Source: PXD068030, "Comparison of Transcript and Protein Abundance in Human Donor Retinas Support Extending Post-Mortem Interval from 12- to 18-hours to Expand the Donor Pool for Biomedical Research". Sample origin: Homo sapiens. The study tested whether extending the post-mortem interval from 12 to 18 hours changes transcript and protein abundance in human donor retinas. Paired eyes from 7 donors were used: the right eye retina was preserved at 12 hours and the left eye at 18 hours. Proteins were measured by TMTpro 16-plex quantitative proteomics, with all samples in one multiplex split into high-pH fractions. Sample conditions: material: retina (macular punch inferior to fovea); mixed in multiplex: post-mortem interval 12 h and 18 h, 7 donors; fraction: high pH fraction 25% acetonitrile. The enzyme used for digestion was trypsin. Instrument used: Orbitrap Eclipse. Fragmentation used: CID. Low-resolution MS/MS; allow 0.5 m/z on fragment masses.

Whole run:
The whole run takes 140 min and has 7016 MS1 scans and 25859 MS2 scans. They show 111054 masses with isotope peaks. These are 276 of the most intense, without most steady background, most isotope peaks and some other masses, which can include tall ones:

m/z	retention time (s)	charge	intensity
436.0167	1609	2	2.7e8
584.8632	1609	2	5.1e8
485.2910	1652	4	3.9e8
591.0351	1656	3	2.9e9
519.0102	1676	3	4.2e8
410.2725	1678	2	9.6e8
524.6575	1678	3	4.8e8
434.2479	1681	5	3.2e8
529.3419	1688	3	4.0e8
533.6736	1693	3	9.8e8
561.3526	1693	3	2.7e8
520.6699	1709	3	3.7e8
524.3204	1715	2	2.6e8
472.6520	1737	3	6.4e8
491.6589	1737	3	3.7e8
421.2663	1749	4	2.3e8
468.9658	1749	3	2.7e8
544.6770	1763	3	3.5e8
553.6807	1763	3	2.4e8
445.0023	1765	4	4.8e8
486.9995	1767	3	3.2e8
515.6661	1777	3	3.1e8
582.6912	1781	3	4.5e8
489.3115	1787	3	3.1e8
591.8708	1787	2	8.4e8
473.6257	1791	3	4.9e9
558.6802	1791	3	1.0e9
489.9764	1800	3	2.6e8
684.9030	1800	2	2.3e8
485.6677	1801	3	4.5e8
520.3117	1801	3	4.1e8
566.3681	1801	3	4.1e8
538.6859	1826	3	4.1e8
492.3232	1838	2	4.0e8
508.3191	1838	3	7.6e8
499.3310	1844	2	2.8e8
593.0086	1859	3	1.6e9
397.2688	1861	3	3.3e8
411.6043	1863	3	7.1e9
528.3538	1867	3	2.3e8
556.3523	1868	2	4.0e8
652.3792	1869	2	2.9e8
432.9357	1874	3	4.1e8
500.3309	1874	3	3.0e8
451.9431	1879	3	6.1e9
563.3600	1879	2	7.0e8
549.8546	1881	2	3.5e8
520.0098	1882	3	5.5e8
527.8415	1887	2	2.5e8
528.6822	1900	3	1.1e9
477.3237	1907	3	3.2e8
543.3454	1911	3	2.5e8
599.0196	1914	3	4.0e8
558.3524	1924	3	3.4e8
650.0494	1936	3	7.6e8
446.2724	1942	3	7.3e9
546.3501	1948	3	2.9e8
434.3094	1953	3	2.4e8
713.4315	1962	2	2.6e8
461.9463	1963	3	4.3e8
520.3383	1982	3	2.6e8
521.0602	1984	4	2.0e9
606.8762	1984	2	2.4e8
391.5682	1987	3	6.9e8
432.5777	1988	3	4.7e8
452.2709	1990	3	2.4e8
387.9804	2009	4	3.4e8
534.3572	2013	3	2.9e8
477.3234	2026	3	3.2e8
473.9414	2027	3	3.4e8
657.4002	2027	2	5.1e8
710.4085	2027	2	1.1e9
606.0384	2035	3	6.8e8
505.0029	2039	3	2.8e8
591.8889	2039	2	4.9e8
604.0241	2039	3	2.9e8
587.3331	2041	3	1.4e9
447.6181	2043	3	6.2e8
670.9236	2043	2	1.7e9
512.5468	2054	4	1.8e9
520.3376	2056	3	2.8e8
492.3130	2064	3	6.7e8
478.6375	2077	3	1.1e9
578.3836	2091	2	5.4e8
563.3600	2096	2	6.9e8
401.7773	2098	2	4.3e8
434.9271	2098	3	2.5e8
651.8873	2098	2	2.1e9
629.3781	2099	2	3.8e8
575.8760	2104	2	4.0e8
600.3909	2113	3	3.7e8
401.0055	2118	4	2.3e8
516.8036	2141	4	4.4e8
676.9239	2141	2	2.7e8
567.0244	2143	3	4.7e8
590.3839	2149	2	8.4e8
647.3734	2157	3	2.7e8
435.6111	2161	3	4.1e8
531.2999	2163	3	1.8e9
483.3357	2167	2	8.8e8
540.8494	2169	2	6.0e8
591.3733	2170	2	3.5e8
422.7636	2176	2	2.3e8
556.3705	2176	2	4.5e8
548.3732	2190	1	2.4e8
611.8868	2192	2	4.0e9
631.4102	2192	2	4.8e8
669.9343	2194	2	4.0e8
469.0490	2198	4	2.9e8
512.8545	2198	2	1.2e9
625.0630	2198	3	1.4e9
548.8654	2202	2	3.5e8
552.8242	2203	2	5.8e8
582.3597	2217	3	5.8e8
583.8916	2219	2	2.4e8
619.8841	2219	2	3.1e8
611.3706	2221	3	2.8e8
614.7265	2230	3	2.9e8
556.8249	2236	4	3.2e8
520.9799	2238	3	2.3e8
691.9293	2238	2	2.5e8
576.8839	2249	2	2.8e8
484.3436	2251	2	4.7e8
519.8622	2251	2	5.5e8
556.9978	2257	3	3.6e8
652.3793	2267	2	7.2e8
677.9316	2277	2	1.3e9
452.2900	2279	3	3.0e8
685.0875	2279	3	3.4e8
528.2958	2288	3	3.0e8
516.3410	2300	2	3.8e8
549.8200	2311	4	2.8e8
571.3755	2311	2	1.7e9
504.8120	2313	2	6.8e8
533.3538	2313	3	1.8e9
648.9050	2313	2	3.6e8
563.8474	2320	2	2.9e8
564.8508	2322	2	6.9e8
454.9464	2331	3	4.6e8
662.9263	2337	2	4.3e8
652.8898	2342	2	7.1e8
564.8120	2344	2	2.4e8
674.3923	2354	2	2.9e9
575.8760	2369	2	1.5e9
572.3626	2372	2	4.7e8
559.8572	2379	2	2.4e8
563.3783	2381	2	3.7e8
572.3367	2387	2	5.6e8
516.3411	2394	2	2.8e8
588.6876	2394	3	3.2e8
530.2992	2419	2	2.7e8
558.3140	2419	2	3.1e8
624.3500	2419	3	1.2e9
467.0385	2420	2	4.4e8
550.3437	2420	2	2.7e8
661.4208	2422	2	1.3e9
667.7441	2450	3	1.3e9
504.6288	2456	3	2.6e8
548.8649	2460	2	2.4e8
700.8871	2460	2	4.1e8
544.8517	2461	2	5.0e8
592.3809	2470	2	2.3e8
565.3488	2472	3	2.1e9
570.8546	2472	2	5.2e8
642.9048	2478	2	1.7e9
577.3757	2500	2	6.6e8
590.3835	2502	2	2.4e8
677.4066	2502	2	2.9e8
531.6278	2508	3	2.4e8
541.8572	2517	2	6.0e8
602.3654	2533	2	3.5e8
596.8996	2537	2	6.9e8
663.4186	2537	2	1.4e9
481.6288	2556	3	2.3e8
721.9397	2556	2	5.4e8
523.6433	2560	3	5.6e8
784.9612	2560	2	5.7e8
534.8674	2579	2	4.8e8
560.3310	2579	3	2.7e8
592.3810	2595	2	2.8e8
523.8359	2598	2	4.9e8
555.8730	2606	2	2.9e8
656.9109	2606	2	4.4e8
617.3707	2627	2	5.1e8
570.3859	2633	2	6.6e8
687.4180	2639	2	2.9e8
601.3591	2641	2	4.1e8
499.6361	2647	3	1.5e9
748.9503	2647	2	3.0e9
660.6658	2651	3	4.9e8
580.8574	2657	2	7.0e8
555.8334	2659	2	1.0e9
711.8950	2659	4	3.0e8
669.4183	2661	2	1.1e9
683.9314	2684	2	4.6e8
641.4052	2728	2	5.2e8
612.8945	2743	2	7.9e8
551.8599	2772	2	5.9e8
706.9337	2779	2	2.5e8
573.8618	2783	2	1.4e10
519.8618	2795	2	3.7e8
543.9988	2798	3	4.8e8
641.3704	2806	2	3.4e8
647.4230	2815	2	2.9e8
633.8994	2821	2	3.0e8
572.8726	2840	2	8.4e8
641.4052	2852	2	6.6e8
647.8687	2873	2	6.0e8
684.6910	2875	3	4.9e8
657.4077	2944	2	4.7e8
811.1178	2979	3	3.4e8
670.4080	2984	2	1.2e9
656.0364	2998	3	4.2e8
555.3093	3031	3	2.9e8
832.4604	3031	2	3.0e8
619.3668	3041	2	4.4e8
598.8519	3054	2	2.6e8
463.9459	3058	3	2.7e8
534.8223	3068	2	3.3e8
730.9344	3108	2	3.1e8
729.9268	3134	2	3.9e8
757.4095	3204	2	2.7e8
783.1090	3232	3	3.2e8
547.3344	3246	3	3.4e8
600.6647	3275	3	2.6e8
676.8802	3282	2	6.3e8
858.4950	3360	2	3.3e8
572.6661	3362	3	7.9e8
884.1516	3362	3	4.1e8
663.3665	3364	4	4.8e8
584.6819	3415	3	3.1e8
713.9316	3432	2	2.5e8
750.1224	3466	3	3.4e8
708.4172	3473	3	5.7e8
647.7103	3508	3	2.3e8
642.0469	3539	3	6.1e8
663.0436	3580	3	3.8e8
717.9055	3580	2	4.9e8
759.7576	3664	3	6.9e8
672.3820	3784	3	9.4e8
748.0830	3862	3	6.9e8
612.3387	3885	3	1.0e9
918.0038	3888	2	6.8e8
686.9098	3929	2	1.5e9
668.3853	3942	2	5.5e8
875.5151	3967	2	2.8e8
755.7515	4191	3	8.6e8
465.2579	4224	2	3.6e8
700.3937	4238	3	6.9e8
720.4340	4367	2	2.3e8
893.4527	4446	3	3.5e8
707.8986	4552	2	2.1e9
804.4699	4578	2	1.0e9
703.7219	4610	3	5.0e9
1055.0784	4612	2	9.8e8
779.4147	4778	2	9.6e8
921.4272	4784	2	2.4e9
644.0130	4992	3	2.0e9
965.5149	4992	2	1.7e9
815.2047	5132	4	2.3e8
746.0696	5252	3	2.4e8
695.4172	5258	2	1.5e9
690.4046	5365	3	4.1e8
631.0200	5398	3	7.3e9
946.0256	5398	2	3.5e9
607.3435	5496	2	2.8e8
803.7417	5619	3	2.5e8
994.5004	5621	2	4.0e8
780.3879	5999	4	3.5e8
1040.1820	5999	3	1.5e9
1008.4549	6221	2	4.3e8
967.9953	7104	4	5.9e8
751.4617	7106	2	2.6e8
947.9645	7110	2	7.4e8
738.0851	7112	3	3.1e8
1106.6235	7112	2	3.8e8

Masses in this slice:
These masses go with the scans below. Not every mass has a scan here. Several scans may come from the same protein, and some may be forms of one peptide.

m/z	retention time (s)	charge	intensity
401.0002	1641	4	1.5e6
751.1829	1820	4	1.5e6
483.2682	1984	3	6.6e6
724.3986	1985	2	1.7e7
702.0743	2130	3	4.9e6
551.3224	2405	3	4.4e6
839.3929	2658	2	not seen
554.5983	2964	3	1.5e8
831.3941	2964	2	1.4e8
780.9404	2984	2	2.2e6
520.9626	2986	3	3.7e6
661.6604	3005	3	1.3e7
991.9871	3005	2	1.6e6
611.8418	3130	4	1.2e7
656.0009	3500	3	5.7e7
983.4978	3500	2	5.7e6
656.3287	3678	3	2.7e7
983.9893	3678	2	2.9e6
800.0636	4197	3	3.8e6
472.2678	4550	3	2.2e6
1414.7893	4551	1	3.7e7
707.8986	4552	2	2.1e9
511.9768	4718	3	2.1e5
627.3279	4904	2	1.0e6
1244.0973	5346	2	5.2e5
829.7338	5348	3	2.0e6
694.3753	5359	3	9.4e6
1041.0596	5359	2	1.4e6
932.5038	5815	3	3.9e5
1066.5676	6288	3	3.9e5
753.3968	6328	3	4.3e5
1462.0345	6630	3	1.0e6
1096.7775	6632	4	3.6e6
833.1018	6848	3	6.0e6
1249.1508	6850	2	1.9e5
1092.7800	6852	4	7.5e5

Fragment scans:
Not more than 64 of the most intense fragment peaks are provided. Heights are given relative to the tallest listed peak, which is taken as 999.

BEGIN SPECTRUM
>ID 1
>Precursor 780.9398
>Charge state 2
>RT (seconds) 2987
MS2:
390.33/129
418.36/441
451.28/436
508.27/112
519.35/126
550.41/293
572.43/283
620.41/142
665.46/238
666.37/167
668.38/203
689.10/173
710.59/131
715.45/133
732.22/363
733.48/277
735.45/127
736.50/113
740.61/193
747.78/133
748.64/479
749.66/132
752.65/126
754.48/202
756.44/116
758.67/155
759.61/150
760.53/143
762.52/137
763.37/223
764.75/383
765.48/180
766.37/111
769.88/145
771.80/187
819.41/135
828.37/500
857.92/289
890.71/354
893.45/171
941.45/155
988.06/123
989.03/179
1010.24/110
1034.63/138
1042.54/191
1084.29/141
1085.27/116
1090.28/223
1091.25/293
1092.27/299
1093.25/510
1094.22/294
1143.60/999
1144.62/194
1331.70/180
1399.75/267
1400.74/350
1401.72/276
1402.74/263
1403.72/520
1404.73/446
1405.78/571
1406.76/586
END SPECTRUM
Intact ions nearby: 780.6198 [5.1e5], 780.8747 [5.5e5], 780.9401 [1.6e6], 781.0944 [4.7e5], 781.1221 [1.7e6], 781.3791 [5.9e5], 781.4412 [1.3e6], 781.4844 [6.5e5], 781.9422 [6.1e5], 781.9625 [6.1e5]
Possible sequences: {"[+304.2071]-LTTIC[+57.0215]C[+57.0215]GK[+304.2071]": "very strong, 99%"}
Fragment annotation:
451.28  y1 +K[+304.2071]
508.27  y2 +G
668.38  y3 +C[+57.0215]
828.37  y4 +C[+57.0215]
941.45  y5 +I
1042.54  y6 +T
1143.60  y7 +T
572.43  y7^2
418.36  b1 +[+304.2071]-L
519.35  b2 +T
620.41  b3 +T
733.48  b4 +I
893.45  b5 +C[+57.0215]
715.45  b4-H2O
390.33  a1
771.80  precursor-H2O^2
1144.62  y7 isotope

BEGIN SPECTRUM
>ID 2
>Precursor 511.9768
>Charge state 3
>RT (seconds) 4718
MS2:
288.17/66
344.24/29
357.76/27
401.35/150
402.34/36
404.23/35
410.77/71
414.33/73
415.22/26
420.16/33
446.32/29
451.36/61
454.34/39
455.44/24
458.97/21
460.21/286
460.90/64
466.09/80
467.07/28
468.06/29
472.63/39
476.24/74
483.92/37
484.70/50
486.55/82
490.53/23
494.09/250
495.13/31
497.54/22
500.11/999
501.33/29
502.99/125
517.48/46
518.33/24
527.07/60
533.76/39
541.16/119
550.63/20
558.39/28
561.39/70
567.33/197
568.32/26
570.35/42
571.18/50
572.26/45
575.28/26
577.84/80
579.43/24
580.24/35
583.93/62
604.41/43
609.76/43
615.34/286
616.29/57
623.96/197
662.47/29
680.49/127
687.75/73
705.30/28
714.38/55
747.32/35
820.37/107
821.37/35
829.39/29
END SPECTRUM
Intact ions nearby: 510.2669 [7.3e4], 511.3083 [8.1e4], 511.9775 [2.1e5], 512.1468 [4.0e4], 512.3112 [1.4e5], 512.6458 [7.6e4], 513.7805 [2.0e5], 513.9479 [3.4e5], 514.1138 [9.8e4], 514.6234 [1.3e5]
Possible sequences: {"[+304.2071]-VLSTDVDVILR": "very strong, 99%"}
Fragment annotation:
288.17  y2 +LR
401.35  y3 +I
500.11  y4 +V
615.34  y5 +D
714.38  y6 +V
829.39  y7 +D
404.23  b1 +[+304.2071]-V
604.41  b3 +LS
820.37  b5 +TD
460.21  b6^2 +V
567.33  b8^2 +DV
623.96  b9^2 +I
680.49  b10^2 +L
402.34  y3 isotope
616.29  y5 isotope
821.37  b5 isotope

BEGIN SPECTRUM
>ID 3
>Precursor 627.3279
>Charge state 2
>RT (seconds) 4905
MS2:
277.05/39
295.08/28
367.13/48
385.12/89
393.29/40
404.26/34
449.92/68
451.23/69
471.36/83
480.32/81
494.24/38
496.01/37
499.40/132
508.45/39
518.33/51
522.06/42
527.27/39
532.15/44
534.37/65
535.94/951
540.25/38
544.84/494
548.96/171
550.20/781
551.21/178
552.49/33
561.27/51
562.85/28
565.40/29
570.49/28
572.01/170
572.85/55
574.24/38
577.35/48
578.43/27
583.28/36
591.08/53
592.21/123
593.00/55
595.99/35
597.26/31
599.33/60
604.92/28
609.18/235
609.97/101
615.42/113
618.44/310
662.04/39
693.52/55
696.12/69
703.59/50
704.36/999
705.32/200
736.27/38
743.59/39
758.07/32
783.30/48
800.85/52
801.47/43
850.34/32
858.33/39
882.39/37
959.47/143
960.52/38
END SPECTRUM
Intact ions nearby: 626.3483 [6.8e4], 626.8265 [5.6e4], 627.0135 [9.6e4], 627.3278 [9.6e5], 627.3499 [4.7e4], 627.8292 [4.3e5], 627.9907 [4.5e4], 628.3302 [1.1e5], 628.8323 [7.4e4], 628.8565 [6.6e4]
Possible sequences: {"[+304.2071]-VNWPGTEF": "very strong, 99%"}
Fragment annotation:
295.08  y2 +EF
550.20  y5 +PGT
736.27  y6 +W
850.34  y7 +N
404.26  b1 +[+304.2071]-V
518.33  b2 +N
704.36  b3 +W
801.47  b4 +P
858.33  b5 +G
959.47  b6 +T
277.05  y2-H2O
532.15  y5-H2O
618.44  precursor-H2O^2
551.21  y5 isotope
705.32  b3 isotope
960.52  b6 isotope

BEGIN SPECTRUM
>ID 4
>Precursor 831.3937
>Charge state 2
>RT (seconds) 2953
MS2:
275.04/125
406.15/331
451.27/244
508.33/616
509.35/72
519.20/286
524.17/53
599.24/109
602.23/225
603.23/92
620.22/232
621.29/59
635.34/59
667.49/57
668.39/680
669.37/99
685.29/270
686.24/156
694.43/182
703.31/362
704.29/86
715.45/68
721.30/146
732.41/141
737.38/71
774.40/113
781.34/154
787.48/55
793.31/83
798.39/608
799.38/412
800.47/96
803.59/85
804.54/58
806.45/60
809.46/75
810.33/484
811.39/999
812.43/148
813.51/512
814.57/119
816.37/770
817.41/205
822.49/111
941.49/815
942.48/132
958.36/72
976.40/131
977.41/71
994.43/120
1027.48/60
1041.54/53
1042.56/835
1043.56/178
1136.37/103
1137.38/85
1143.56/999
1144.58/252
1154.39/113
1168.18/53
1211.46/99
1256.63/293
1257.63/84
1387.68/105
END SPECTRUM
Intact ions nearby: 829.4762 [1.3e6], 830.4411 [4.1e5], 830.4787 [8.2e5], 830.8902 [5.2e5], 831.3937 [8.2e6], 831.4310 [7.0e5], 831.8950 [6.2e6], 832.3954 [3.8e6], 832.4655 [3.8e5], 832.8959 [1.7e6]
Relative to scan 1, this peptide measures about 100.91 Da heavier. The peaks in common include that scan's y1, y2, y3, y5, y6 and y7. Moved by the same mass: that scan's b1 to 519.20 (b4 here), b2 to 620.22 (b5 here), b3 to 721.30 (b6 here), b5 to 994.43 (b8 here).
Possible sequences: {"NC[+57.0215]MLTTIC[+57.0215]C[+57.0215]GK[+304.2071]": "very strong, 99%"}
Fragment annotation:
451.27  y1 +K[+304.2071]
508.33  y2 +G
668.39  y3 +C[+57.0215]
941.49  y5 +IC[+57.0215]
1042.56  y6 +T
1143.56  y7 +T
1256.63  y8 +L
1387.68  y9 +M
694.43  y9^2
774.40  y10^2 +C[+57.0215]
275.04  b2 +NC[+57.0215]
406.15  b3 +M
519.20  b4 +L
620.22  b5 +T
721.30  b6 +T
994.43  b8 +IC[+57.0215]
1154.39  b9 +C[+57.0215]
1211.46  b10 +G
810.33  y4-H2O
811.39  y4-NH3
685.29  y9-H2O^2
602.23  b5-H2O
703.31  b6-H2O
816.37  b7-H2O
976.40  b8-H2O
1136.37  b9-H2O
806.45  a7
822.49  precursor-H2O^2
509.35  y2 isotope
621.29  b5 isotope
669.37  y3 isotope
812.43  y4-NH3 isotope
817.41  b7-H2O isotope
942.48  y5 isotope
1043.56  y6 isotope
1144.58  y7 isotope
1257.63  y8 isotope

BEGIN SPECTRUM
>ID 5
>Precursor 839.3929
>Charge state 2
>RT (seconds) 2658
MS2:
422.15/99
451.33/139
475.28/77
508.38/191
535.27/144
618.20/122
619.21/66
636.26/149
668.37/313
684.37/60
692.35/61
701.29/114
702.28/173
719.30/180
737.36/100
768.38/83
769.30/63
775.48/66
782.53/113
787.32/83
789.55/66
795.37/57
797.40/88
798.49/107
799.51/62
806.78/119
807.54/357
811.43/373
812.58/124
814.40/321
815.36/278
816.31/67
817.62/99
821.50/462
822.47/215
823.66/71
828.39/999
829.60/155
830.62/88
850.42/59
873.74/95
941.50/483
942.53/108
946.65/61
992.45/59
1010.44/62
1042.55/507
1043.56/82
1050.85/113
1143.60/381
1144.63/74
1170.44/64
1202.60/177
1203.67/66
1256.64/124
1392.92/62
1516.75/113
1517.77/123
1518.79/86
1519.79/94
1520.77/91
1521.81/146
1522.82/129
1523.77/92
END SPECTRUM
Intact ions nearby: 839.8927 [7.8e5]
Compared with scan 4, this peptide measures about 16.00 Da heavier. Recurring here: scan 4's y1, y2, y3, y5, y6, y7 and y8. Shifted by that mass: scan 4's b3 to 422.15, b4 to 535.27, b5 to 636.26, b6 to 737.36, b8 to 1010.44.
Possible sequences: {"NC[+57.0215]M[+15.9949]LTTIC[+57.0215]C[+57.0215]GK[+304.2071]": "very strong, 99%"}
Fragment annotation:
451.33  y1 +K[+304.2071]
508.38  y2 +G
668.37  y3 +C[+57.0215]
828.39  y4 +C[+57.0215]
941.50  y5 +I
1042.55  y6 +T
1143.60  y7 +T
1256.64  y8 +L
702.28  y9^2 +M[+15.9949]
782.53  y10^2 +C[+57.0215]
422.15  b3 +NC[+57.0215]M[+15.9949]
535.27  b4 +L
636.26  b5 +T
737.36  b6 +T
850.42  b7 +I
1010.44  b8 +C[+57.0215]
1170.44  b9 +C[+57.0215]
811.43  y4-NH3
618.20  b5-H2O
719.30  b6-H2O
992.45  b8-H2O
812.58  y4-NH3 isotope
942.53  y5 isotope
1043.56  y6 isotope
1144.63  y7 isotope

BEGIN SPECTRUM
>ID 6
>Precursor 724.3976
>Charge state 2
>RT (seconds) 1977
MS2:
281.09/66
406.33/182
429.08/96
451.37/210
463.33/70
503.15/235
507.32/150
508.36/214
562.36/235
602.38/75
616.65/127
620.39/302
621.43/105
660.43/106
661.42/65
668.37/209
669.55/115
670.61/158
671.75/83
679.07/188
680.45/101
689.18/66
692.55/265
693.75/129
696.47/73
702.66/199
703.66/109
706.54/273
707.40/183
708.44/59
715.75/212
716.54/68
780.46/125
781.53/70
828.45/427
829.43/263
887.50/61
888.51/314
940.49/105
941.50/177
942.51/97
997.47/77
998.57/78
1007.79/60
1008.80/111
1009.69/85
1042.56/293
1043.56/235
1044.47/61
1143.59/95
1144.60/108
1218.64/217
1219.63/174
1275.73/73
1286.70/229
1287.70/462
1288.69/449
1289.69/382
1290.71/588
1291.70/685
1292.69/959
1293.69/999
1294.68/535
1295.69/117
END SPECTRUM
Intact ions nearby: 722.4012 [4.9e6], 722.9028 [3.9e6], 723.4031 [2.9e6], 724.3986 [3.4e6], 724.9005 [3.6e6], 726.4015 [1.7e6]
Compared with scan 1, the neutral mass is about 113.08 Da lighter. Recurring here: that scan's y1, y2, y3, y4, y5 and y6. Moved by the same mass: that scan's b2 to 406.33 (b1 here), b3 to 507.32 (b2 here), b4 to 620.39 (b3 here), b5 to 780.46 (b4 here).
Possible sequences: {"[+304.2071]-TTIC[+57.0215]C[+57.0215]GK[+304.2071]": "very strong, 99%"}
Fragment annotation:
451.37  y1 +K[+304.2071]
508.36  y2 +G
668.37  y3 +C[+57.0215]
828.45  y4 +C[+57.0215]
941.50  y5 +I
1042.56  y6 +T
406.33  b1 +[+304.2071]-T
507.32  b2 +T
620.39  b3 +I
780.46  b4 +C[+57.0215]
940.49  b5 +C[+57.0215]
997.47  b6 +G
602.38  b3-H2O
715.75  precursor-H2O^2
621.43  b3 isotope
669.55  y3 isotope
781.53  b4 isotope
829.43  y4 isotope
942.51  y5 isotope
1043.56  y6 isotope

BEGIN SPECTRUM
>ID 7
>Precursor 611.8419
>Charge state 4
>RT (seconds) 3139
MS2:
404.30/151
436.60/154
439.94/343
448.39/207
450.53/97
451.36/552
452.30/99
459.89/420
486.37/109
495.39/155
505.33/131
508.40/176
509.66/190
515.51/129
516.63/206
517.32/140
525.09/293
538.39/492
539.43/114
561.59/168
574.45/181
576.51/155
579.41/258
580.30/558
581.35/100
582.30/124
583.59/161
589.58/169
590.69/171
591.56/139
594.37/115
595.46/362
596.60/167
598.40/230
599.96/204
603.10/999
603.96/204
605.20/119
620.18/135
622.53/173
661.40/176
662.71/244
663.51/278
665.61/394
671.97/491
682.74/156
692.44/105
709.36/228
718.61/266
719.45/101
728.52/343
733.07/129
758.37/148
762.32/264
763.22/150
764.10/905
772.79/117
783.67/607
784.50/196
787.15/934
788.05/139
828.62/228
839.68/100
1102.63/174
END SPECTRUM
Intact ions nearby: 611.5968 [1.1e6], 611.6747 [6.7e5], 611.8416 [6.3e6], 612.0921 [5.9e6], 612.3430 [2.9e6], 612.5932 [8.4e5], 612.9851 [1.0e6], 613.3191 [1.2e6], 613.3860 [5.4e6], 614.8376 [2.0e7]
Possible sequences: {"[+304.2071]-VLGSQEALHPVHYEEK[+304.2071]": "very strong, 99%"}
Fragment annotation:
451.36  y1 +K[+304.2071]
580.30  y2 +E
709.36  y3 +E
671.97  y8^2
728.52  y9^2 +L
764.10  y10^2 +A
828.62  y11^2 +E
595.46  y12^3 +Q
404.30  b1 +[+304.2071]-V
517.32  b2 +L
574.45  b3 +G
661.40  b4 +S
1102.63  b8
718.61  b11^2 +HPV
787.15  b12^2 +H
665.61  b15^3 +YEE
452.30  y1 isotope
581.35  y2 isotope

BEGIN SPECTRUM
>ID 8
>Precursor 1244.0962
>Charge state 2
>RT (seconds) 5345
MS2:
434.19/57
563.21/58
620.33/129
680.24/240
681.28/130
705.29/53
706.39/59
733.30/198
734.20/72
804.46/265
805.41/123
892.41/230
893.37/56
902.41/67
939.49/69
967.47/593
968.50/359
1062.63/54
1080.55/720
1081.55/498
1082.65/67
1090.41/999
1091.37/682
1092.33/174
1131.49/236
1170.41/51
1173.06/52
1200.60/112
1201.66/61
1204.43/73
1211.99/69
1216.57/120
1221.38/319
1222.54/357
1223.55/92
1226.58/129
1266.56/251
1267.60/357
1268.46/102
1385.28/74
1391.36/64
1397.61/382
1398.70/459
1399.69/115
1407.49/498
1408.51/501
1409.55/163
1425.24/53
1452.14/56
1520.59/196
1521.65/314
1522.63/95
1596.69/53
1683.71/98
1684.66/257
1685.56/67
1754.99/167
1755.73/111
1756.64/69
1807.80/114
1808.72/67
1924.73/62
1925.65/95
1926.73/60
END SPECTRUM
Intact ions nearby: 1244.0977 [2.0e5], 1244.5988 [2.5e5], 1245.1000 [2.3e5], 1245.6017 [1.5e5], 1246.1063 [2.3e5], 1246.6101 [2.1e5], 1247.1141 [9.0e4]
Possible sequences: {"[+304.2071]-EEGLAYIWMPTPDMSTEGR": "very strong, 99%"}
Fragment annotation:
680.24  y6
892.41  y8 +PD
1090.41  y10 +PT
1221.38  y11 +M
1407.49  y12 +W
1520.59  y13 +I
1683.71  y14 +Y
1924.73  y17 +GLA
434.19  b1 +[+304.2071]-E
563.21  b2 +E
620.33  b3 +G
733.30  b4 +L
804.46  b5 +A
967.47  b6 +Y
1080.55  b7 +I
1266.56  b8 +W
1397.61  b9 +M
1807.80  b13
1204.43  y11-NH3
1062.63  b7-H2O
705.29  a4
939.49  a6
681.28  y6 isotope
734.20  b4 isotope
805.41  b5 isotope
893.37  y8 isotope
968.50  b6 isotope
1081.55  b7 isotope
1091.37  y10 isotope
1408.51  y12 isotope
1808.72  b13 isotope

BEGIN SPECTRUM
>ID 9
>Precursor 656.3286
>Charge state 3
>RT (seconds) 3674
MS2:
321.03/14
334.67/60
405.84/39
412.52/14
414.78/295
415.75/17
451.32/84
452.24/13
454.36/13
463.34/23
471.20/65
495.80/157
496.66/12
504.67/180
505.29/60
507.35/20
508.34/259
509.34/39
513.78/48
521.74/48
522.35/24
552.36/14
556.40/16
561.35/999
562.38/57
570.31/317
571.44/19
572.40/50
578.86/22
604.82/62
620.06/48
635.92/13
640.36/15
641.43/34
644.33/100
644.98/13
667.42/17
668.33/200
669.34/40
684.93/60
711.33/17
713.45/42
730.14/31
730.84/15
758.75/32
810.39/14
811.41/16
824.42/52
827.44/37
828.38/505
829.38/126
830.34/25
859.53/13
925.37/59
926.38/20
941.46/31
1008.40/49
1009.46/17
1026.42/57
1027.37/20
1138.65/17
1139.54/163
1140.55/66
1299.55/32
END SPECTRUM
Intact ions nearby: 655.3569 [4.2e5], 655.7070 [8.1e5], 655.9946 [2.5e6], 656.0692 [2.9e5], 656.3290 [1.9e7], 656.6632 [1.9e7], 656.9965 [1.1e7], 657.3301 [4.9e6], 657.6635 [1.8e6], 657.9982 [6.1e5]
Against scan 4, this peptide measures about 305.19 Da heavier. Recurring here: that scan's y1, y2, y3 and y5. Shifted by that mass: that scan's b3 to 711.33, b4 to 824.42, b5 to 925.37, b6 to 1026.42, b8 to 1299.55.
Possible sequences: {"[+304.2071]-N[+0.9840]C[+57.0215]MLTTIC[+57.0215]C[+57.0215]GK[+304.2071]": "strong, 90%"}
Fragment annotation:
451.32  y1 +K[+304.2071]
508.34  y2 +G
668.33  y3 +C[+57.0215]
334.67  y3^2
828.38  y4 +C[+57.0215]
414.78  y4^2
941.46  y5 +I
471.20  y5^2
521.74  y6^2 +T
572.40  y7^2 +T
711.33  b3 +[+304.2071]-N[+0.9840]C[+57.0215]M
824.42  b4 +L
925.37  b5 +T
463.34  b5^2
1026.42  b6 +T
1139.54  b7 +I
570.31  b7^2
1299.55  b8 +C[+57.0215]
758.75  b10^2 +C[+57.0215]G
504.67  b6-H2O^2
561.35  b7-H2O^2
641.43  b8-H2O^2
452.24  y1 isotope
509.34  y2 isotope
669.34  y3 isotope
829.38  y4 isotope
926.38  b5 isotope
1027.37  b6 isotope
1140.55  b7 isotope

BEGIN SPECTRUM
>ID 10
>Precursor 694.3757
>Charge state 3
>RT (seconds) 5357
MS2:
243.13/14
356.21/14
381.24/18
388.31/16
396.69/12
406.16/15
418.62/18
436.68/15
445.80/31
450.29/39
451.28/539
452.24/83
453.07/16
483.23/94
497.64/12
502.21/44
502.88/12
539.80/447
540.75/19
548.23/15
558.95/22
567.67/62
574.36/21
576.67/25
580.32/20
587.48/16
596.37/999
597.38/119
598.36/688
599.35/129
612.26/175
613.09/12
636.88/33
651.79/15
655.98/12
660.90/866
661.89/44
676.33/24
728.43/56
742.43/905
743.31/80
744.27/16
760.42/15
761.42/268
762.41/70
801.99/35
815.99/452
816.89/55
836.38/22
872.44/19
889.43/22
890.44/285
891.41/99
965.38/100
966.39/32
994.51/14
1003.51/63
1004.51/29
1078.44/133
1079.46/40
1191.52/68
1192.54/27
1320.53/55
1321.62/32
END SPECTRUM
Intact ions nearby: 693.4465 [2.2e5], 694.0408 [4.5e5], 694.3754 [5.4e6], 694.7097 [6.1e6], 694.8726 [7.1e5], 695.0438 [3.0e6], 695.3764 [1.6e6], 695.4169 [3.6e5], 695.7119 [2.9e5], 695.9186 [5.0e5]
Possible sequences: {"[+42.0106]-MDDK[+304.2071]ELIEYFK[+304.2071]": "very strong, 99%"}
Fragment annotation:
451.28  y1 +K[+304.2071]
598.36  y2 +F
761.42  y3 +Y
890.44  y4 +E
445.80  y4^2
1003.51  y5 +I
502.21  y5^2
558.95  y6^2 +L
636.88  y10^3
836.38  b4
965.38  b5 +E
483.23  b5^2
1078.44  b6 +L
539.80  b6^2
1191.52  b7 +I
596.37  b7^2
1320.53  b8 +E
660.90  b8^2
742.43  b9^2 +Y
815.99  b10^2 +F
452.24  y1 isotope
599.35  y2 isotope
762.41  y3 isotope
891.41  y4 isotope
966.39  b5 isotope
1004.51  y5 isotope
1079.46  b6 isotope
1192.54  b7 isotope
1321.62  b8 isotope

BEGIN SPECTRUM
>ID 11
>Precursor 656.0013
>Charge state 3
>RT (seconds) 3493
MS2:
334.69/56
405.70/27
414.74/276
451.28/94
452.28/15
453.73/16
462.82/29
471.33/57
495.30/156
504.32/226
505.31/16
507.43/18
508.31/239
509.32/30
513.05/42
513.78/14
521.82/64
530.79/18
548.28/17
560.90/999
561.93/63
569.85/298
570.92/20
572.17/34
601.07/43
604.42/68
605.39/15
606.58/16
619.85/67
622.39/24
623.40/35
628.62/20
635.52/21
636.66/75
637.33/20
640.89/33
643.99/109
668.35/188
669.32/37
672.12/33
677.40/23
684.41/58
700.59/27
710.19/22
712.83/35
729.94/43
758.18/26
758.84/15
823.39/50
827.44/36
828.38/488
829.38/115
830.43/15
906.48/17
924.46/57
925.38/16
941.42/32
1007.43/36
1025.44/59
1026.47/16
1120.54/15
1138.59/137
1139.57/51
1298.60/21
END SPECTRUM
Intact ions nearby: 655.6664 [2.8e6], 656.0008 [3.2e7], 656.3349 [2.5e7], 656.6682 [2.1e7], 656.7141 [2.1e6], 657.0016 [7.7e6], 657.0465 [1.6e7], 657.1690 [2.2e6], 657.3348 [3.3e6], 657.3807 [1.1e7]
Compared with scan 4, this peptide measures about 304.21 Da heavier. Shared peaks include that scan's y1, y2, y3 and y5. Shifted by that mass: that scan's b3 to 710.19, b4 to 823.39, b5 to 924.46, b6 to 1025.44, b8 to 1298.60.
Possible sequences: {"[+304.2071]-NC[+57.0215]MLTTIC[+57.0215]C[+57.0215]GK[+304.2071]": "very strong, 99%"}
Fragment annotation:
451.28  y1 +K[+304.2071]
508.31  y2 +G
668.35  y3 +C[+57.0215]
334.69  y3^2
828.38  y4 +C[+57.0215]
414.74  y4^2
941.42  y5 +I
471.33  y5^2
521.82  y6^2 +T
572.17  y7^2 +T
710.19  b3 +[+304.2071]-NC[+57.0215]M
823.39  b4 +L
924.46  b5 +T
1025.44  b6 +T
1138.59  b7 +I
569.85  b7^2
1298.60  b8 +C[+57.0215]
729.94  b9^2 +C[+57.0215]
619.85  y8-H2O^2
1007.43  b6-H2O
504.32  b6-H2O^2
560.90  b7-H2O^2
640.89  b8-H2O^2
452.28  y1 isotope
509.32  y2 isotope
669.32  y3 isotope
829.38  y4 isotope
925.38  b5 isotope
1026.47  b6 isotope
1139.57  b7 isotope

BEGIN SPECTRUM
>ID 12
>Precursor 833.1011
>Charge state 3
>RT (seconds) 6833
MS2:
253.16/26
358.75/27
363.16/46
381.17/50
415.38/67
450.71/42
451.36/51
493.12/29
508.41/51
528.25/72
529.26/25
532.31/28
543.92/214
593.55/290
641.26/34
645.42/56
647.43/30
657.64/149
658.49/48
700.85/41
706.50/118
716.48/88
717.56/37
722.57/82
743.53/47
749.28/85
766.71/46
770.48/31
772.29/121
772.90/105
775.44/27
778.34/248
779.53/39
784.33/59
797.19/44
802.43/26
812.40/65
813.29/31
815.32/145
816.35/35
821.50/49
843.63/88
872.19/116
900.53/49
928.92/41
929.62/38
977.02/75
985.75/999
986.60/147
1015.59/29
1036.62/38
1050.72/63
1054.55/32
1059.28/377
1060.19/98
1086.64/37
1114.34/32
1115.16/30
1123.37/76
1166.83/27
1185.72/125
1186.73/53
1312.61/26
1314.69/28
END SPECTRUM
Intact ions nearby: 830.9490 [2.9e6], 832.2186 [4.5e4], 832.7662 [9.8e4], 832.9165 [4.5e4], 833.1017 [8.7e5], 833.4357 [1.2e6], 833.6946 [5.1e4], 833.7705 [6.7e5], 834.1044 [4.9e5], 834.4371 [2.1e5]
Possible sequences: {"[+304.2071]-QVIALADAVEENQGNLFQSF": "strong, 90%"}
Fragment annotation:
253.16  y2 +SF
381.17  y3 +Q
528.25  y4 +F
641.26  y5 +L
812.40  y7 +GN
1054.55  y9 +NQ
1312.61  y11 +EE
532.31  b2 +[+304.2071]-QV
645.42  b3 +I
716.48  b4 +A
900.53  b6 +LA
1015.59  b7 +D
1086.64  b8 +A
543.92  b8^2
1185.72  b9 +V
593.55  b9^2
1314.69  b10 +E
722.57  b11^2 +E
843.63  b13^2 +NQ
872.19  b14^2 +G
985.75  b16^2 +NL
1059.28  b17^2 +F
1166.83  b19^2 +QS
363.16  y3-H2O
529.26  y4 isotope
717.56  b4 isotope
813.29  y7 isotope
1186.73  b9 isotope

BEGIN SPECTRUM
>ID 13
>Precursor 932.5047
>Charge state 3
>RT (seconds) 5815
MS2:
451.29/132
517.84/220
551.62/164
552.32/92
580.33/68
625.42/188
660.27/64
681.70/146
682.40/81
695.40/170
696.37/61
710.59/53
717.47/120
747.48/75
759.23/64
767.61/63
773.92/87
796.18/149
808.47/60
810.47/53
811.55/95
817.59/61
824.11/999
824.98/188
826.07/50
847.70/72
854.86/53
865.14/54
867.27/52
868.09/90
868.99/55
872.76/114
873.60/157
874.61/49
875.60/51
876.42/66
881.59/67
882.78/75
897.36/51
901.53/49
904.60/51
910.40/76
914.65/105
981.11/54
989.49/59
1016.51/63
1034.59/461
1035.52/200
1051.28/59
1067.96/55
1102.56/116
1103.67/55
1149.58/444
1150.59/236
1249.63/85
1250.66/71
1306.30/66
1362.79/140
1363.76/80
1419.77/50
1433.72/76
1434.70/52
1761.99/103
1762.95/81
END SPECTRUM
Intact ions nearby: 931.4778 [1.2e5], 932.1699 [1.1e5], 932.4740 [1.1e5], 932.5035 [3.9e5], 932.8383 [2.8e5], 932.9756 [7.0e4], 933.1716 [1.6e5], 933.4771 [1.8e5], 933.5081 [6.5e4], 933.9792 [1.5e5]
Possible sequences: {"[+304.2071]-N[+0.9840]LDVGANIFIGNLDPEIDEK[+304.2071]": "moderate, 80%", "[+304.2071]-NLDVGAN[+0.9840]IFIGNLDPEIDEK[+304.2071]": "very weak, 15%"}
Fragment annotation for the leading candidate:
451.29  y1 +K[+304.2071]
580.33  y2 +E
695.40  y3 +D
808.47  y4 +I
1034.59  y6 +PE
517.84  y6^2
1149.58  y7 +D
1433.72  y10 +GNL
717.47  y10^2
773.92  y11^2 +I
847.70  y12^2 +F
747.48  b4
875.60  b6 +GA
989.49  b7 +N
1102.56  b8 +I
1249.63  b9 +F
625.42  b9^2
1362.79  b10 +I
681.70  b10^2
1419.77  b11 +G
710.59  b11^2
767.61  b12^2 +N
824.11  b13^2 +L
1761.99  b14 +D
881.59  b14^2
1051.28  b17^2 +PEI
872.76  b14-H2O^2
696.37  y3 isotope
1035.52  y6 isotope
1103.67  b8 isotope
1150.59  y7 isotope
1250.66  b9 isotope
1363.76  b10 isotope
1434.70  y10 isotope
1762.95  b14 isotope

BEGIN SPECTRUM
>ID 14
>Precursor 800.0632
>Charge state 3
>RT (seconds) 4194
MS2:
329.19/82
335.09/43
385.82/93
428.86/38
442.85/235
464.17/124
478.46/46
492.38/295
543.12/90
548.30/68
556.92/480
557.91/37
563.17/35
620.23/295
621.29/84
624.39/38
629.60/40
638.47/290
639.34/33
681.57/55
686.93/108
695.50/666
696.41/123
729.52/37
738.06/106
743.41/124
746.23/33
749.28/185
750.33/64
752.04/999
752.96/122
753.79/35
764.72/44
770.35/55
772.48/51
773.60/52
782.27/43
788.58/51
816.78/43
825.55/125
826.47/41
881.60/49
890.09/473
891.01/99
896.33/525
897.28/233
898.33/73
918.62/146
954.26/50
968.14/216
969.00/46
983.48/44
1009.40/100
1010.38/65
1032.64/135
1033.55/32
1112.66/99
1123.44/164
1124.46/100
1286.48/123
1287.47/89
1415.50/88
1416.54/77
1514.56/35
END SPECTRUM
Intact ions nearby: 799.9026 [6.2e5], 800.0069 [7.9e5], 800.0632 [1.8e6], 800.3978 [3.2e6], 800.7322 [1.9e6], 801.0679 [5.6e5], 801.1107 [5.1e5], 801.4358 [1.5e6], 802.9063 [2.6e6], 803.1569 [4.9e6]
Possible sequences: {"[+304.2071]-THNLNVEYNIFEGVEC[+57.0215]R": "very strong, 99%"}
Fragment annotation:
335.09  y2 +C[+57.0215]R
464.17  y3 +E
563.17  y4 +V
620.23  y5 +G
749.28  y6 +E
896.33  y7 +F
1009.40  y8 +I
1123.44  y9 +N
1286.48  y10 +Y
1415.50  y11 +E
1514.56  y12 +V
543.12  b2 +[+304.2071]-TH
329.19  b3^2 +N
770.35  b4 +L
385.82  b4^2
442.85  b5^2 +N
983.48  b6 +V
492.38  b6^2
556.92  b7^2 +E
638.47  b8^2 +Y
695.50  b9^2 +N
752.04  b10^2 +I
825.55  b11^2 +F
890.09  b12^2 +E
918.62  b13^2 +G
968.14  b14^2 +V
1032.64  b15^2 +E
1112.66  b16^2 or b7
621.29  y5 isotope
750.33  y6 isotope
897.28  y7 isotope
1010.38  y8 isotope
1124.46  y9 isotope
1287.47  y10 isotope
1416.54  y11 isotope

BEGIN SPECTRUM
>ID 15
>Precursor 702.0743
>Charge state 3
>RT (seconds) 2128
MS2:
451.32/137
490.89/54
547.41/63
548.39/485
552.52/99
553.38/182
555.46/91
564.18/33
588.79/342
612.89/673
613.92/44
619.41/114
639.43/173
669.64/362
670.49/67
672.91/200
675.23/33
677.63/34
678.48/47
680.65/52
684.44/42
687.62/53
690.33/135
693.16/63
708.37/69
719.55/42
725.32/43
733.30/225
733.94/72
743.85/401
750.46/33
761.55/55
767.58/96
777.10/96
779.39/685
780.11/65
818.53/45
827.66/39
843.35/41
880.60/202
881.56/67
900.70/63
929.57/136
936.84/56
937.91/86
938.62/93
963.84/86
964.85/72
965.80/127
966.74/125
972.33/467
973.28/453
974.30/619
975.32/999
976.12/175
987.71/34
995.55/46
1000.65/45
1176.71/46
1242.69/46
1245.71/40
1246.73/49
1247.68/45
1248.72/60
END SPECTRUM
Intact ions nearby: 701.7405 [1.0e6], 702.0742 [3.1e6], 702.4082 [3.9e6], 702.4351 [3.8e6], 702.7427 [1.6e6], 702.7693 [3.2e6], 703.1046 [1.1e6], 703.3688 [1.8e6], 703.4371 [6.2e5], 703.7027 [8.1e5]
Possible sequences: {"[+304.2071]-NK[+304.2071]EEDLQSTK[+304.2071]": "very strong, 99%"}
Fragment annotation:
451.32  y1 +K[+304.2071]
552.52  y2 +T
639.43  y3 +S
767.58  y4 +Q
880.60  y5 +L
995.55  y6 +D
490.89  b3^2 +[+304.2071]-NK[+304.2071]E
555.46  b4^2 +E
612.89  b5^2 +D
669.64  b6^2 +L
733.30  b7^2 +Q
777.10  b8^2 +S
827.66  b9^2 +T
750.46  y4-NH3
881.56  y5 isotope

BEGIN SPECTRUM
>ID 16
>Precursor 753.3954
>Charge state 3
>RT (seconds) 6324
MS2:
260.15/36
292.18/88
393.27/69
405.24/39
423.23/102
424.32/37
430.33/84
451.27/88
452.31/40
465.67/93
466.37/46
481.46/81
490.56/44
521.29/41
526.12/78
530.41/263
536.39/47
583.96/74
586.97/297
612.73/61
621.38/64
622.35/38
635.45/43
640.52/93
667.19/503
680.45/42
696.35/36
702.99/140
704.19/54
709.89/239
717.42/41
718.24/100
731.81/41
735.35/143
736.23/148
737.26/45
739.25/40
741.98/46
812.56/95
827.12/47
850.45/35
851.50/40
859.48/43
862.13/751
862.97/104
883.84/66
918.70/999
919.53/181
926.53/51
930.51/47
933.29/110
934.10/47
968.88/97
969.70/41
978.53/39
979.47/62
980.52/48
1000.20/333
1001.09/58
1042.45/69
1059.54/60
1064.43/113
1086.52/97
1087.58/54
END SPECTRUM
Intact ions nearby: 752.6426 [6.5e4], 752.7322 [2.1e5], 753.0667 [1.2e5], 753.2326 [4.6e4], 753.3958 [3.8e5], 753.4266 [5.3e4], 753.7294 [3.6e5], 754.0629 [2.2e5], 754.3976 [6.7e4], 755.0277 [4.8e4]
Possible sequences: {"[+304.2071]-ESPQLAELC[+57.0215]YQVIYQL": "strong, 90%"}
Fragment annotation:
260.15  y2 +QL
423.23  y3 +Y
536.39  y4 +I
635.45  y5 +V
926.53  y7 +YQ
1086.52  y8 +C[+57.0215]
521.29  b2 +[+304.2071]-ES
859.48  b5 +PQL
430.33  b5^2
930.51  b6 +A
1059.54  b7 +E
530.41  b7^2
586.97  b8^2 +L
667.19  b9^2 +C[+57.0215]
812.56  b11^2 +YQ
862.13  b12^2 +V
918.70  b13^2 +I
1000.20  b14^2 +Y
1064.43  b15^2 +Q
405.24  y3-H2O
424.32  y3 isotope
1087.58  y8 isotope

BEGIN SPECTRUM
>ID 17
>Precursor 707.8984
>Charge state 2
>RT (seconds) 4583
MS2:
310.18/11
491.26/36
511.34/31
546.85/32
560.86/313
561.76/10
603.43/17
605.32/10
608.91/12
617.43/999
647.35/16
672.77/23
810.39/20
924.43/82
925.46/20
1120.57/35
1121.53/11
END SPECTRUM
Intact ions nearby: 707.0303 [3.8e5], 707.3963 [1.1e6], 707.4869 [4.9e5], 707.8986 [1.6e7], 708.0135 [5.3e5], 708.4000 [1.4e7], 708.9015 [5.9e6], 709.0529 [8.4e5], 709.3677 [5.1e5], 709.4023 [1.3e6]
Possible sequences: {"[+304.2071]-SAAIYNPVIY": "strong, 90%"}
Fragment annotation:
491.26  y4
647.35  b4
810.39  b5 +Y
924.43  b6 +N
1120.57  b8 +PV
925.46  b6 isotope
1121.53  b8 isotope

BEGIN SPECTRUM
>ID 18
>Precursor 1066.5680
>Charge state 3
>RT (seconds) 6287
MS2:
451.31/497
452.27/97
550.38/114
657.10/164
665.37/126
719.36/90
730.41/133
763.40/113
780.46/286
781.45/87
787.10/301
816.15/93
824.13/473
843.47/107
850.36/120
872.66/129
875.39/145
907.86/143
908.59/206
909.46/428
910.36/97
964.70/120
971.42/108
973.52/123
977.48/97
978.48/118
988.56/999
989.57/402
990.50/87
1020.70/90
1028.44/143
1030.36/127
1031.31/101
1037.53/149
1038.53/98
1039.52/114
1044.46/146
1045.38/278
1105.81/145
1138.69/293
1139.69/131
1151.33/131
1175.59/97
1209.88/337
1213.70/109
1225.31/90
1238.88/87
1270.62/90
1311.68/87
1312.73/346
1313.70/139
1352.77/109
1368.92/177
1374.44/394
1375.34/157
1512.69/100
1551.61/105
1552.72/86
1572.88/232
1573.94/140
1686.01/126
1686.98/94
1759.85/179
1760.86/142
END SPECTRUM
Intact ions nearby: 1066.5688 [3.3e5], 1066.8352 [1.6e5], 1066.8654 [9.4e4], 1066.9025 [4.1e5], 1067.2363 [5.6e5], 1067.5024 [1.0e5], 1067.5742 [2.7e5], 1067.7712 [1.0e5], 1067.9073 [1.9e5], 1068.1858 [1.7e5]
Possible sequences: {"[+304.2071]-ALEQELPGAVFILC[+57.0215]DVTQEDDVK[+304.2071]": "very strong, 99%"}
Fragment annotation:
451.31  y1 +K[+304.2071]
550.38  y2 +V
665.37  y3 +D
780.46  y4 +D
909.46  y5 +E
1037.53  y6 +Q
1138.69  y7 +T
1352.77  y9 +DV
1512.69  y10 +C[+57.0215]
1028.44  y15^2
1105.81  y17^2 +PG
875.39  b5
988.56  b6 +L
1213.70  b9 +PGA
1312.73  b10 +V
730.41  b11^2 +F
1572.88  b12 +I
787.10  b12^2
1686.01  b13 +L
843.47  b13^2
1209.88  b19^2
1374.44  b22^2 +DDV
763.40  y4-NH3
452.27  y1 isotope
781.45  y4 isotope
910.36  y5 isotope
989.57  b6 isotope
1038.53  y6 isotope
1139.69  y7 isotope
1313.70  b10 isotope
1573.94  b12 isotope
1686.98  b13 isotope

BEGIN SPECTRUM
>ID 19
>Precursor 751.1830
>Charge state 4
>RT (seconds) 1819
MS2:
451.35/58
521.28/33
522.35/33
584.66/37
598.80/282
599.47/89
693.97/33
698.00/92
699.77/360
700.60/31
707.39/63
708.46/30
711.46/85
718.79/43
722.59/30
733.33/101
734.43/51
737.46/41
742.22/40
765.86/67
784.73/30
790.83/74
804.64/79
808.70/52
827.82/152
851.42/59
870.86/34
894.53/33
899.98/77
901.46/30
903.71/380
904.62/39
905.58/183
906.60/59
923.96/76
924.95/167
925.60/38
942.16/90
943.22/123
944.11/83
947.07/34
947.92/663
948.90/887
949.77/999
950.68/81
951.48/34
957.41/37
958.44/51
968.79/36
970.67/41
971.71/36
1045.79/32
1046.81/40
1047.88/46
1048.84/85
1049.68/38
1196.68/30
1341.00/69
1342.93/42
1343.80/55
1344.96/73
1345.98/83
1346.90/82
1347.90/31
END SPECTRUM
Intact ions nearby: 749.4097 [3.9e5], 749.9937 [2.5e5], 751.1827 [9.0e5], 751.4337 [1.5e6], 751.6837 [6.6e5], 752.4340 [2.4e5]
Possible sequences: {"[+304.2071]-SEGEGK[+304.2071]PQGEGK[+304.2071]PASQAK[+304.2071]": "very strong, 99%"}
Fragment annotation:
451.35  y1 +K[+304.2071]
522.35  y2 +A
737.46  y4 +SQ
905.58  y6 +PA
698.00  y8^2 +GK[+304.2071]
903.71  y12^2
521.28  b2 +[+304.2071]-SE
707.39  b4 +GE
1196.68  b6 +GK[+304.2071]
598.80  b6^2
711.46  b8^2 +PQ
804.64  b10^2 +GE
1048.84  b12^2 +GK[+304.2071]
699.77  b12^3
827.82  b16^3 or y16^3
708.46  b4 isotope
906.60  y6 isotope

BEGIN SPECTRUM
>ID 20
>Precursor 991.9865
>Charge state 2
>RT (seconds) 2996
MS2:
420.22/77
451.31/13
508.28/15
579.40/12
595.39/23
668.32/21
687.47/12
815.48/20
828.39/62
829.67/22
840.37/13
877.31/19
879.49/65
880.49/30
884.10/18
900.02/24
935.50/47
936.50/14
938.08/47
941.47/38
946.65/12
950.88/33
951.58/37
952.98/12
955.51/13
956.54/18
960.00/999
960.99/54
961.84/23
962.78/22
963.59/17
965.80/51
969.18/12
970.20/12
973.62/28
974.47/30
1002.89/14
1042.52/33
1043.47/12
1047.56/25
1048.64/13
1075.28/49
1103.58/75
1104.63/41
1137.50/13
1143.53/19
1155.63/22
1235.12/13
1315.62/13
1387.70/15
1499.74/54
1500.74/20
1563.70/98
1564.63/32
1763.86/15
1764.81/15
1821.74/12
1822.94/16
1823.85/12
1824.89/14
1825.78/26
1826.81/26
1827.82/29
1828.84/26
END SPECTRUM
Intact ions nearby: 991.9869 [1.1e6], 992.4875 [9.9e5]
Relative to scan 9, this peptide measures about 15.99 Da heavier. The peaks in common include that scan's y1, y2, y3 and y4. Shifted by that mass: scan 9's b7 to 1155.63, b8 to 1315.62.
Possible sequences: {"[+304.2071]-N[+0.9840]C[+57.0215]M[+15.9949]LTTIC[+57.0215]C[+57.0215]GK[+304.2071]": "strong, 90%"}
Fragment annotation:
451.31  y1 +K[+304.2071]
508.28  y2 +G
668.32  y3 +C[+57.0215]
828.39  y4 +C[+57.0215]
1563.70  y10
420.22  b1 +[+304.2071]-N[+0.9840]
1155.63  b7
1315.62  b8 +C[+57.0215]
1137.50  b7-H2O
1564.63  y10 isotope

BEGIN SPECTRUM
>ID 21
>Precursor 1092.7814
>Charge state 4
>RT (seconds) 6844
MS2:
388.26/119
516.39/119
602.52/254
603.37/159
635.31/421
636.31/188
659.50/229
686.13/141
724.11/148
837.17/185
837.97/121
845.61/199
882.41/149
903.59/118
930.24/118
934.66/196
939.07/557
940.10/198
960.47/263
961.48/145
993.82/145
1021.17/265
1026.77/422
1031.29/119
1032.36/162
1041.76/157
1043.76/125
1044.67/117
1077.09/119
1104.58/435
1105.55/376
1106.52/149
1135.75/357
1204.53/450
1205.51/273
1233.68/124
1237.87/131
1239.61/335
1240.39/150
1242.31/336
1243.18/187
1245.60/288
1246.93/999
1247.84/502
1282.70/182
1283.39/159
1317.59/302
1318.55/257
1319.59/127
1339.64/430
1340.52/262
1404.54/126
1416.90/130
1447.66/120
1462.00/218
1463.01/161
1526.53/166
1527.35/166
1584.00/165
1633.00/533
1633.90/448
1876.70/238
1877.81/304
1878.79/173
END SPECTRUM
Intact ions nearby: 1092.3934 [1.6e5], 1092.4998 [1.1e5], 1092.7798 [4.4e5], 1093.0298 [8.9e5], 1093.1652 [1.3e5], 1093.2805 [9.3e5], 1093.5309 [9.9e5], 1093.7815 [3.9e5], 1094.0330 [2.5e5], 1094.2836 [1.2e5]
Possible sequences: {"[+304.2071]-DYC[+57.0215]GC[+57.0215]MIIEDEDAPISITLDDTK[+304.2071]PDGSLPAIMGF": "strong, 90%"}
Fragment annotation:
635.31  y6
1104.58  y11
934.66  y15^2
1041.76  y17^2 +TL
1246.93  y21^2
1339.64  y23^2 +DA
1404.54  y24^2 +E
1462.00  y25^2 +D
1526.53  y26^2 +E
960.47  b5
1204.53  b7 +MI
1317.59  b8 +I
659.50  b8^2
903.59  b12^2
1876.70  b13 +A
939.07  b13^2
1416.90  b22^2
1633.00  b23^2 +K[+304.2071]
1237.87  y21-H2O^2
1242.31  b19-H2O^2
636.31  y6 isotope
961.48  b5 isotope
1105.55  y11 isotope
1205.51  b7 isotope
1318.55  b8 isotope
1877.81  b13 isotope

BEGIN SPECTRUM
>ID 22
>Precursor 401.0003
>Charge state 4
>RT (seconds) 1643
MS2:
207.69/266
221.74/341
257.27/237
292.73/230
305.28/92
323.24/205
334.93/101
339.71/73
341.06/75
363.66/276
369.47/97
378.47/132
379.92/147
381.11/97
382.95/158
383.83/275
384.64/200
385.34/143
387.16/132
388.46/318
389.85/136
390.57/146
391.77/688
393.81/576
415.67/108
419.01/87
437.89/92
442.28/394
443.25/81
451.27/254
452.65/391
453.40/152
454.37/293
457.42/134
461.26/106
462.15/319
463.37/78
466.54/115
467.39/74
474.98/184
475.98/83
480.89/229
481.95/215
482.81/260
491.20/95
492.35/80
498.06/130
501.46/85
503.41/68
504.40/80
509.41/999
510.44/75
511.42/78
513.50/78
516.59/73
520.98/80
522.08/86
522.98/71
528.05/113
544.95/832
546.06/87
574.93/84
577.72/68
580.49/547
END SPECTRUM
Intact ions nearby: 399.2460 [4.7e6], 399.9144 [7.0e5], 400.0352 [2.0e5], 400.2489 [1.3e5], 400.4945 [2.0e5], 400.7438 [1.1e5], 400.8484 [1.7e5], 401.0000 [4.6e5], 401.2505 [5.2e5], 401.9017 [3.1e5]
Possible sequences: {"[+304.2071]-HAAIARPEK[+304.2071]": "very strong, 98%"}
Fragment annotation:
451.27  y1 +K[+304.2071]
452.65  y5^2
509.41  y6^2 +I
544.95  y7^2 +A
442.28  b1 +[+304.2071]-H
221.74  b1^2
513.50  b2 +A
511.42  b7^2
580.49  y2 or y8^2
443.25  b1 isotope

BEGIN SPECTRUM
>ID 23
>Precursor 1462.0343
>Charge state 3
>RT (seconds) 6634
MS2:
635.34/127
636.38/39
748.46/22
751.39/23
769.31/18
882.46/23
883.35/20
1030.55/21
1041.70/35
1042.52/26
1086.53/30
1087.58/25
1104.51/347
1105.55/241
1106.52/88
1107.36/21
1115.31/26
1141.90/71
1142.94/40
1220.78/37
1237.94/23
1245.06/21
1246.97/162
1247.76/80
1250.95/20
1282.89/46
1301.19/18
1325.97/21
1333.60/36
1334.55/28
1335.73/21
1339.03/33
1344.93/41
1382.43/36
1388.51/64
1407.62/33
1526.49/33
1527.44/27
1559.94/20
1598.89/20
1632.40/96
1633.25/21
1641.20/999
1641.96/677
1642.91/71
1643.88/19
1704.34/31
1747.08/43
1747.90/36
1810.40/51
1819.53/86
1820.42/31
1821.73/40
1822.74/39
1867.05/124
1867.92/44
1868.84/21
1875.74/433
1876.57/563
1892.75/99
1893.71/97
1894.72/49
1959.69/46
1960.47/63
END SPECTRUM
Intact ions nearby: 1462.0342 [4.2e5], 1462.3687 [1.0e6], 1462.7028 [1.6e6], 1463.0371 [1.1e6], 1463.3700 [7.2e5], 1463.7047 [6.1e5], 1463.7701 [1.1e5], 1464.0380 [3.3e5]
Compared with scan 21, this peptide measures about 15.98 Da heavier. Shared peaks include scan 21's y6, y11, y17^2, y21^2 and y26^2. Moved by the same mass, divided by the ion's charge: scan 21's b8 to 1333.60, b13 to 1892.75, b23^2 to 1641.20.
Possible sequences: {"[+304.2071]-DYC[+57.0215]GC[+57.0215]M[+15.9949]IIEDEDAPISITLDDTK[+304.2071]PDGSLPAIMGF": "strong, 90%"}
Fragment annotation:
635.34  y6
748.46  y7 +L
1104.51  y11
1041.70  y17^2
1141.90  y19^2 +SI
1246.97  y21^2 +PI
1526.49  y26^2
1333.60  b8
1821.73  b12
1892.75  b13 +A
1641.20  b23^2
1747.08  b25^2 +PD
1875.74  b28^2 +GSL
1959.69  b30^2 +PA
1086.53  y11-H2O
636.38  y6 isotope
1087.58  y11-H2O isotope
1105.55  y11 isotope
1334.55  b8 isotope
1822.74  b12 isotope
1893.71  b13 isotope

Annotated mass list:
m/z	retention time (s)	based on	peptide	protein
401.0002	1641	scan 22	[+304.2071]-HAAIARPEK[+304.2071]	ABHD10
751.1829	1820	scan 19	[+304.2071]-SEGEGK[+304.2071]PQGEGK[+304.2071]PASQAK[+304.2071]	TCEAL3 (or a close relative)
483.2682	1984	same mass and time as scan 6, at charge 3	[+304.2071]-TTIC[+57.0215]C[+57.0215]GK[+304.2071]	RHO
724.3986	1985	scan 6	[+304.2071]-TTIC[+57.0215]C[+57.0215]GK[+304.2071]	RHO
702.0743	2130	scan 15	[+304.2071]-NK[+304.2071]EEDLQSTK[+304.2071]	ERLEC1
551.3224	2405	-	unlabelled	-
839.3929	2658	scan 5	NC[+57.0215]M[+15.9949]LTTIC[+57.0215]C[+57.0215]GK[+304.2071]	RHO
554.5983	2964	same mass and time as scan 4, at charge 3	NC[+57.0215]MLTTIC[+57.0215]C[+57.0215]GK[+304.2071]	RHO
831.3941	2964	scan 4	NC[+57.0215]MLTTIC[+57.0215]C[+57.0215]GK[+304.2071]	RHO
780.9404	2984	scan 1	[+304.2071]-LTTIC[+57.0215]C[+57.0215]GK[+304.2071]	RHO
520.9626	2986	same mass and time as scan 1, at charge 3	[+304.2071]-LTTIC[+57.0215]C[+57.0215]GK[+304.2071]	RHO
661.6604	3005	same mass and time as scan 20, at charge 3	[+304.2071]-N[+0.9840]C[+57.0215]M[+15.9949]LTTIC[+57.0215]C[+57.0215]GK[+304.2071]	RHO
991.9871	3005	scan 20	[+304.2071]-N[+0.9840]C[+57.0215]M[+15.9949]LTTIC[+57.0215]C[+57.0215]GK[+304.2071]	RHO
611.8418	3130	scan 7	[+304.2071]-VLGSQEALHPVHYEEK[+304.2071]	MAOA
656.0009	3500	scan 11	[+304.2071]-NC[+57.0215]MLTTIC[+57.0215]C[+57.0215]GK[+304.2071]	RHO
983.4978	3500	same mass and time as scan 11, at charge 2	[+304.2071]-NC[+57.0215]MLTTIC[+57.0215]C[+57.0215]GK[+304.2071]	RHO
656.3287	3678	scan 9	[+304.2071]-N[+0.9840]C[+57.0215]MLTTIC[+57.0215]C[+57.0215]GK[+304.2071]	RHO
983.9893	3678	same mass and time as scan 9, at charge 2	[+304.2071]-N[+0.9840]C[+57.0215]MLTTIC[+57.0215]C[+57.0215]GK[+304.2071]	RHO
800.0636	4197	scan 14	[+304.2071]-THNLNVEYNIFEGVEC[+57.0215]R	DPYSL4
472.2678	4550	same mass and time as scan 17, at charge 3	[+304.2071]-SAAIYNPVIY	RHO
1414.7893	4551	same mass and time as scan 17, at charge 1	[+304.2071]-SAAIYNPVIY	RHO
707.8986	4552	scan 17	[+304.2071]-SAAIYNPVIY	RHO
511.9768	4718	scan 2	[+304.2071]-VLSTDVDVILR	ABHD10
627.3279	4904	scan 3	[+304.2071]-VNWPGTEF	ERLEC1
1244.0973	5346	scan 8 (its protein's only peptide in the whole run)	[+304.2071]-EEGLAYIWMPTPDMSTEGR	EPM2A (rests on one peptide)
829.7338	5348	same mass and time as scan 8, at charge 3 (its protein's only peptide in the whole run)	[+304.2071]-EEGLAYIWMPTPDMSTEGR	EPM2A (rests on one peptide)
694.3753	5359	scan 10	[+42.0106]-MDDK[+304.2071]ELIEYFK[+304.2071]	EIF2B1
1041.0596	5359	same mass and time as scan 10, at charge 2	[+42.0106]-MDDK[+304.2071]ELIEYFK[+304.2071]	EIF2B1
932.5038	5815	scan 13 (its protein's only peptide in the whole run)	[+304.2071]-N[+0.9840]LDVGANIFIGNLDPEIDEK[+304.2071] (site uncertain)	SF3B4 (rests on one peptide)
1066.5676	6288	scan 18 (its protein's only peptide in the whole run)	[+304.2071]-ALEQELPGAVFILC[+57.0215]DVTQEDDVK[+304.2071]	HSD17B14 (rests on one peptide)
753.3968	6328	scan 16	[+304.2071]-ESPQLAELC[+57.0215]YQVIYQL	NUP205
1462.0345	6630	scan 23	[+304.2071]-DYC[+57.0215]GC[+57.0215]M[+15.9949]IIEDEDAPISITLDDTK[+304.2071]PDGSLPAIMGF	MAOA
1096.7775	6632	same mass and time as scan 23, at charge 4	[+304.2071]-DYC[+57.0215]GC[+57.0215]M[+15.9949]IIEDEDAPISITLDDTK[+304.2071]PDGSLPAIMGF	MAOA
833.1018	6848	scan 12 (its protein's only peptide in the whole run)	[+304.2071]-QVIALADAVEENQGNLFQSF	BBS9 (rests on one peptide)
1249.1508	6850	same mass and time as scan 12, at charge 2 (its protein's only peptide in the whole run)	[+304.2071]-QVIALADAVEENQGNLFQSF	BBS9 (rests on one peptide)
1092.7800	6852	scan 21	[+304.2071]-DYC[+57.0215]GC[+57.0215]MIIEDEDAPISITLDDTK[+304.2071]PDGSLPAIMGF	MAOA

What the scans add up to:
- Scans 1, 4, 5, 6, 9, 11, 17 and 20: 4 peptides of Rhodopsin (RHO, P08100). These scans cover residues 297-306 and 315-325 of its 348 residues.
- Scans 2 and 22: 2 peptides of Palmitoyl-protein thioesterase ABHD10, mitochondrial (ABHD10, Q9NUJ1). These scans cover residues 160-168 and 264-274 of its 306 residues.
- Scans 3 and 15: 2 peptides of Endoplasmic reticulum lectin 1 (ERLEC1, Q96DZ1). These scans cover residues 45-52 and 291-300 of its 483 residues.
- Scans 7, 21 and 23: 2 peptides of Amine oxidase [flavin-containing] A (MAOA, P21397). These scans cover residues 319-352 and 380-395 of its 527 residues.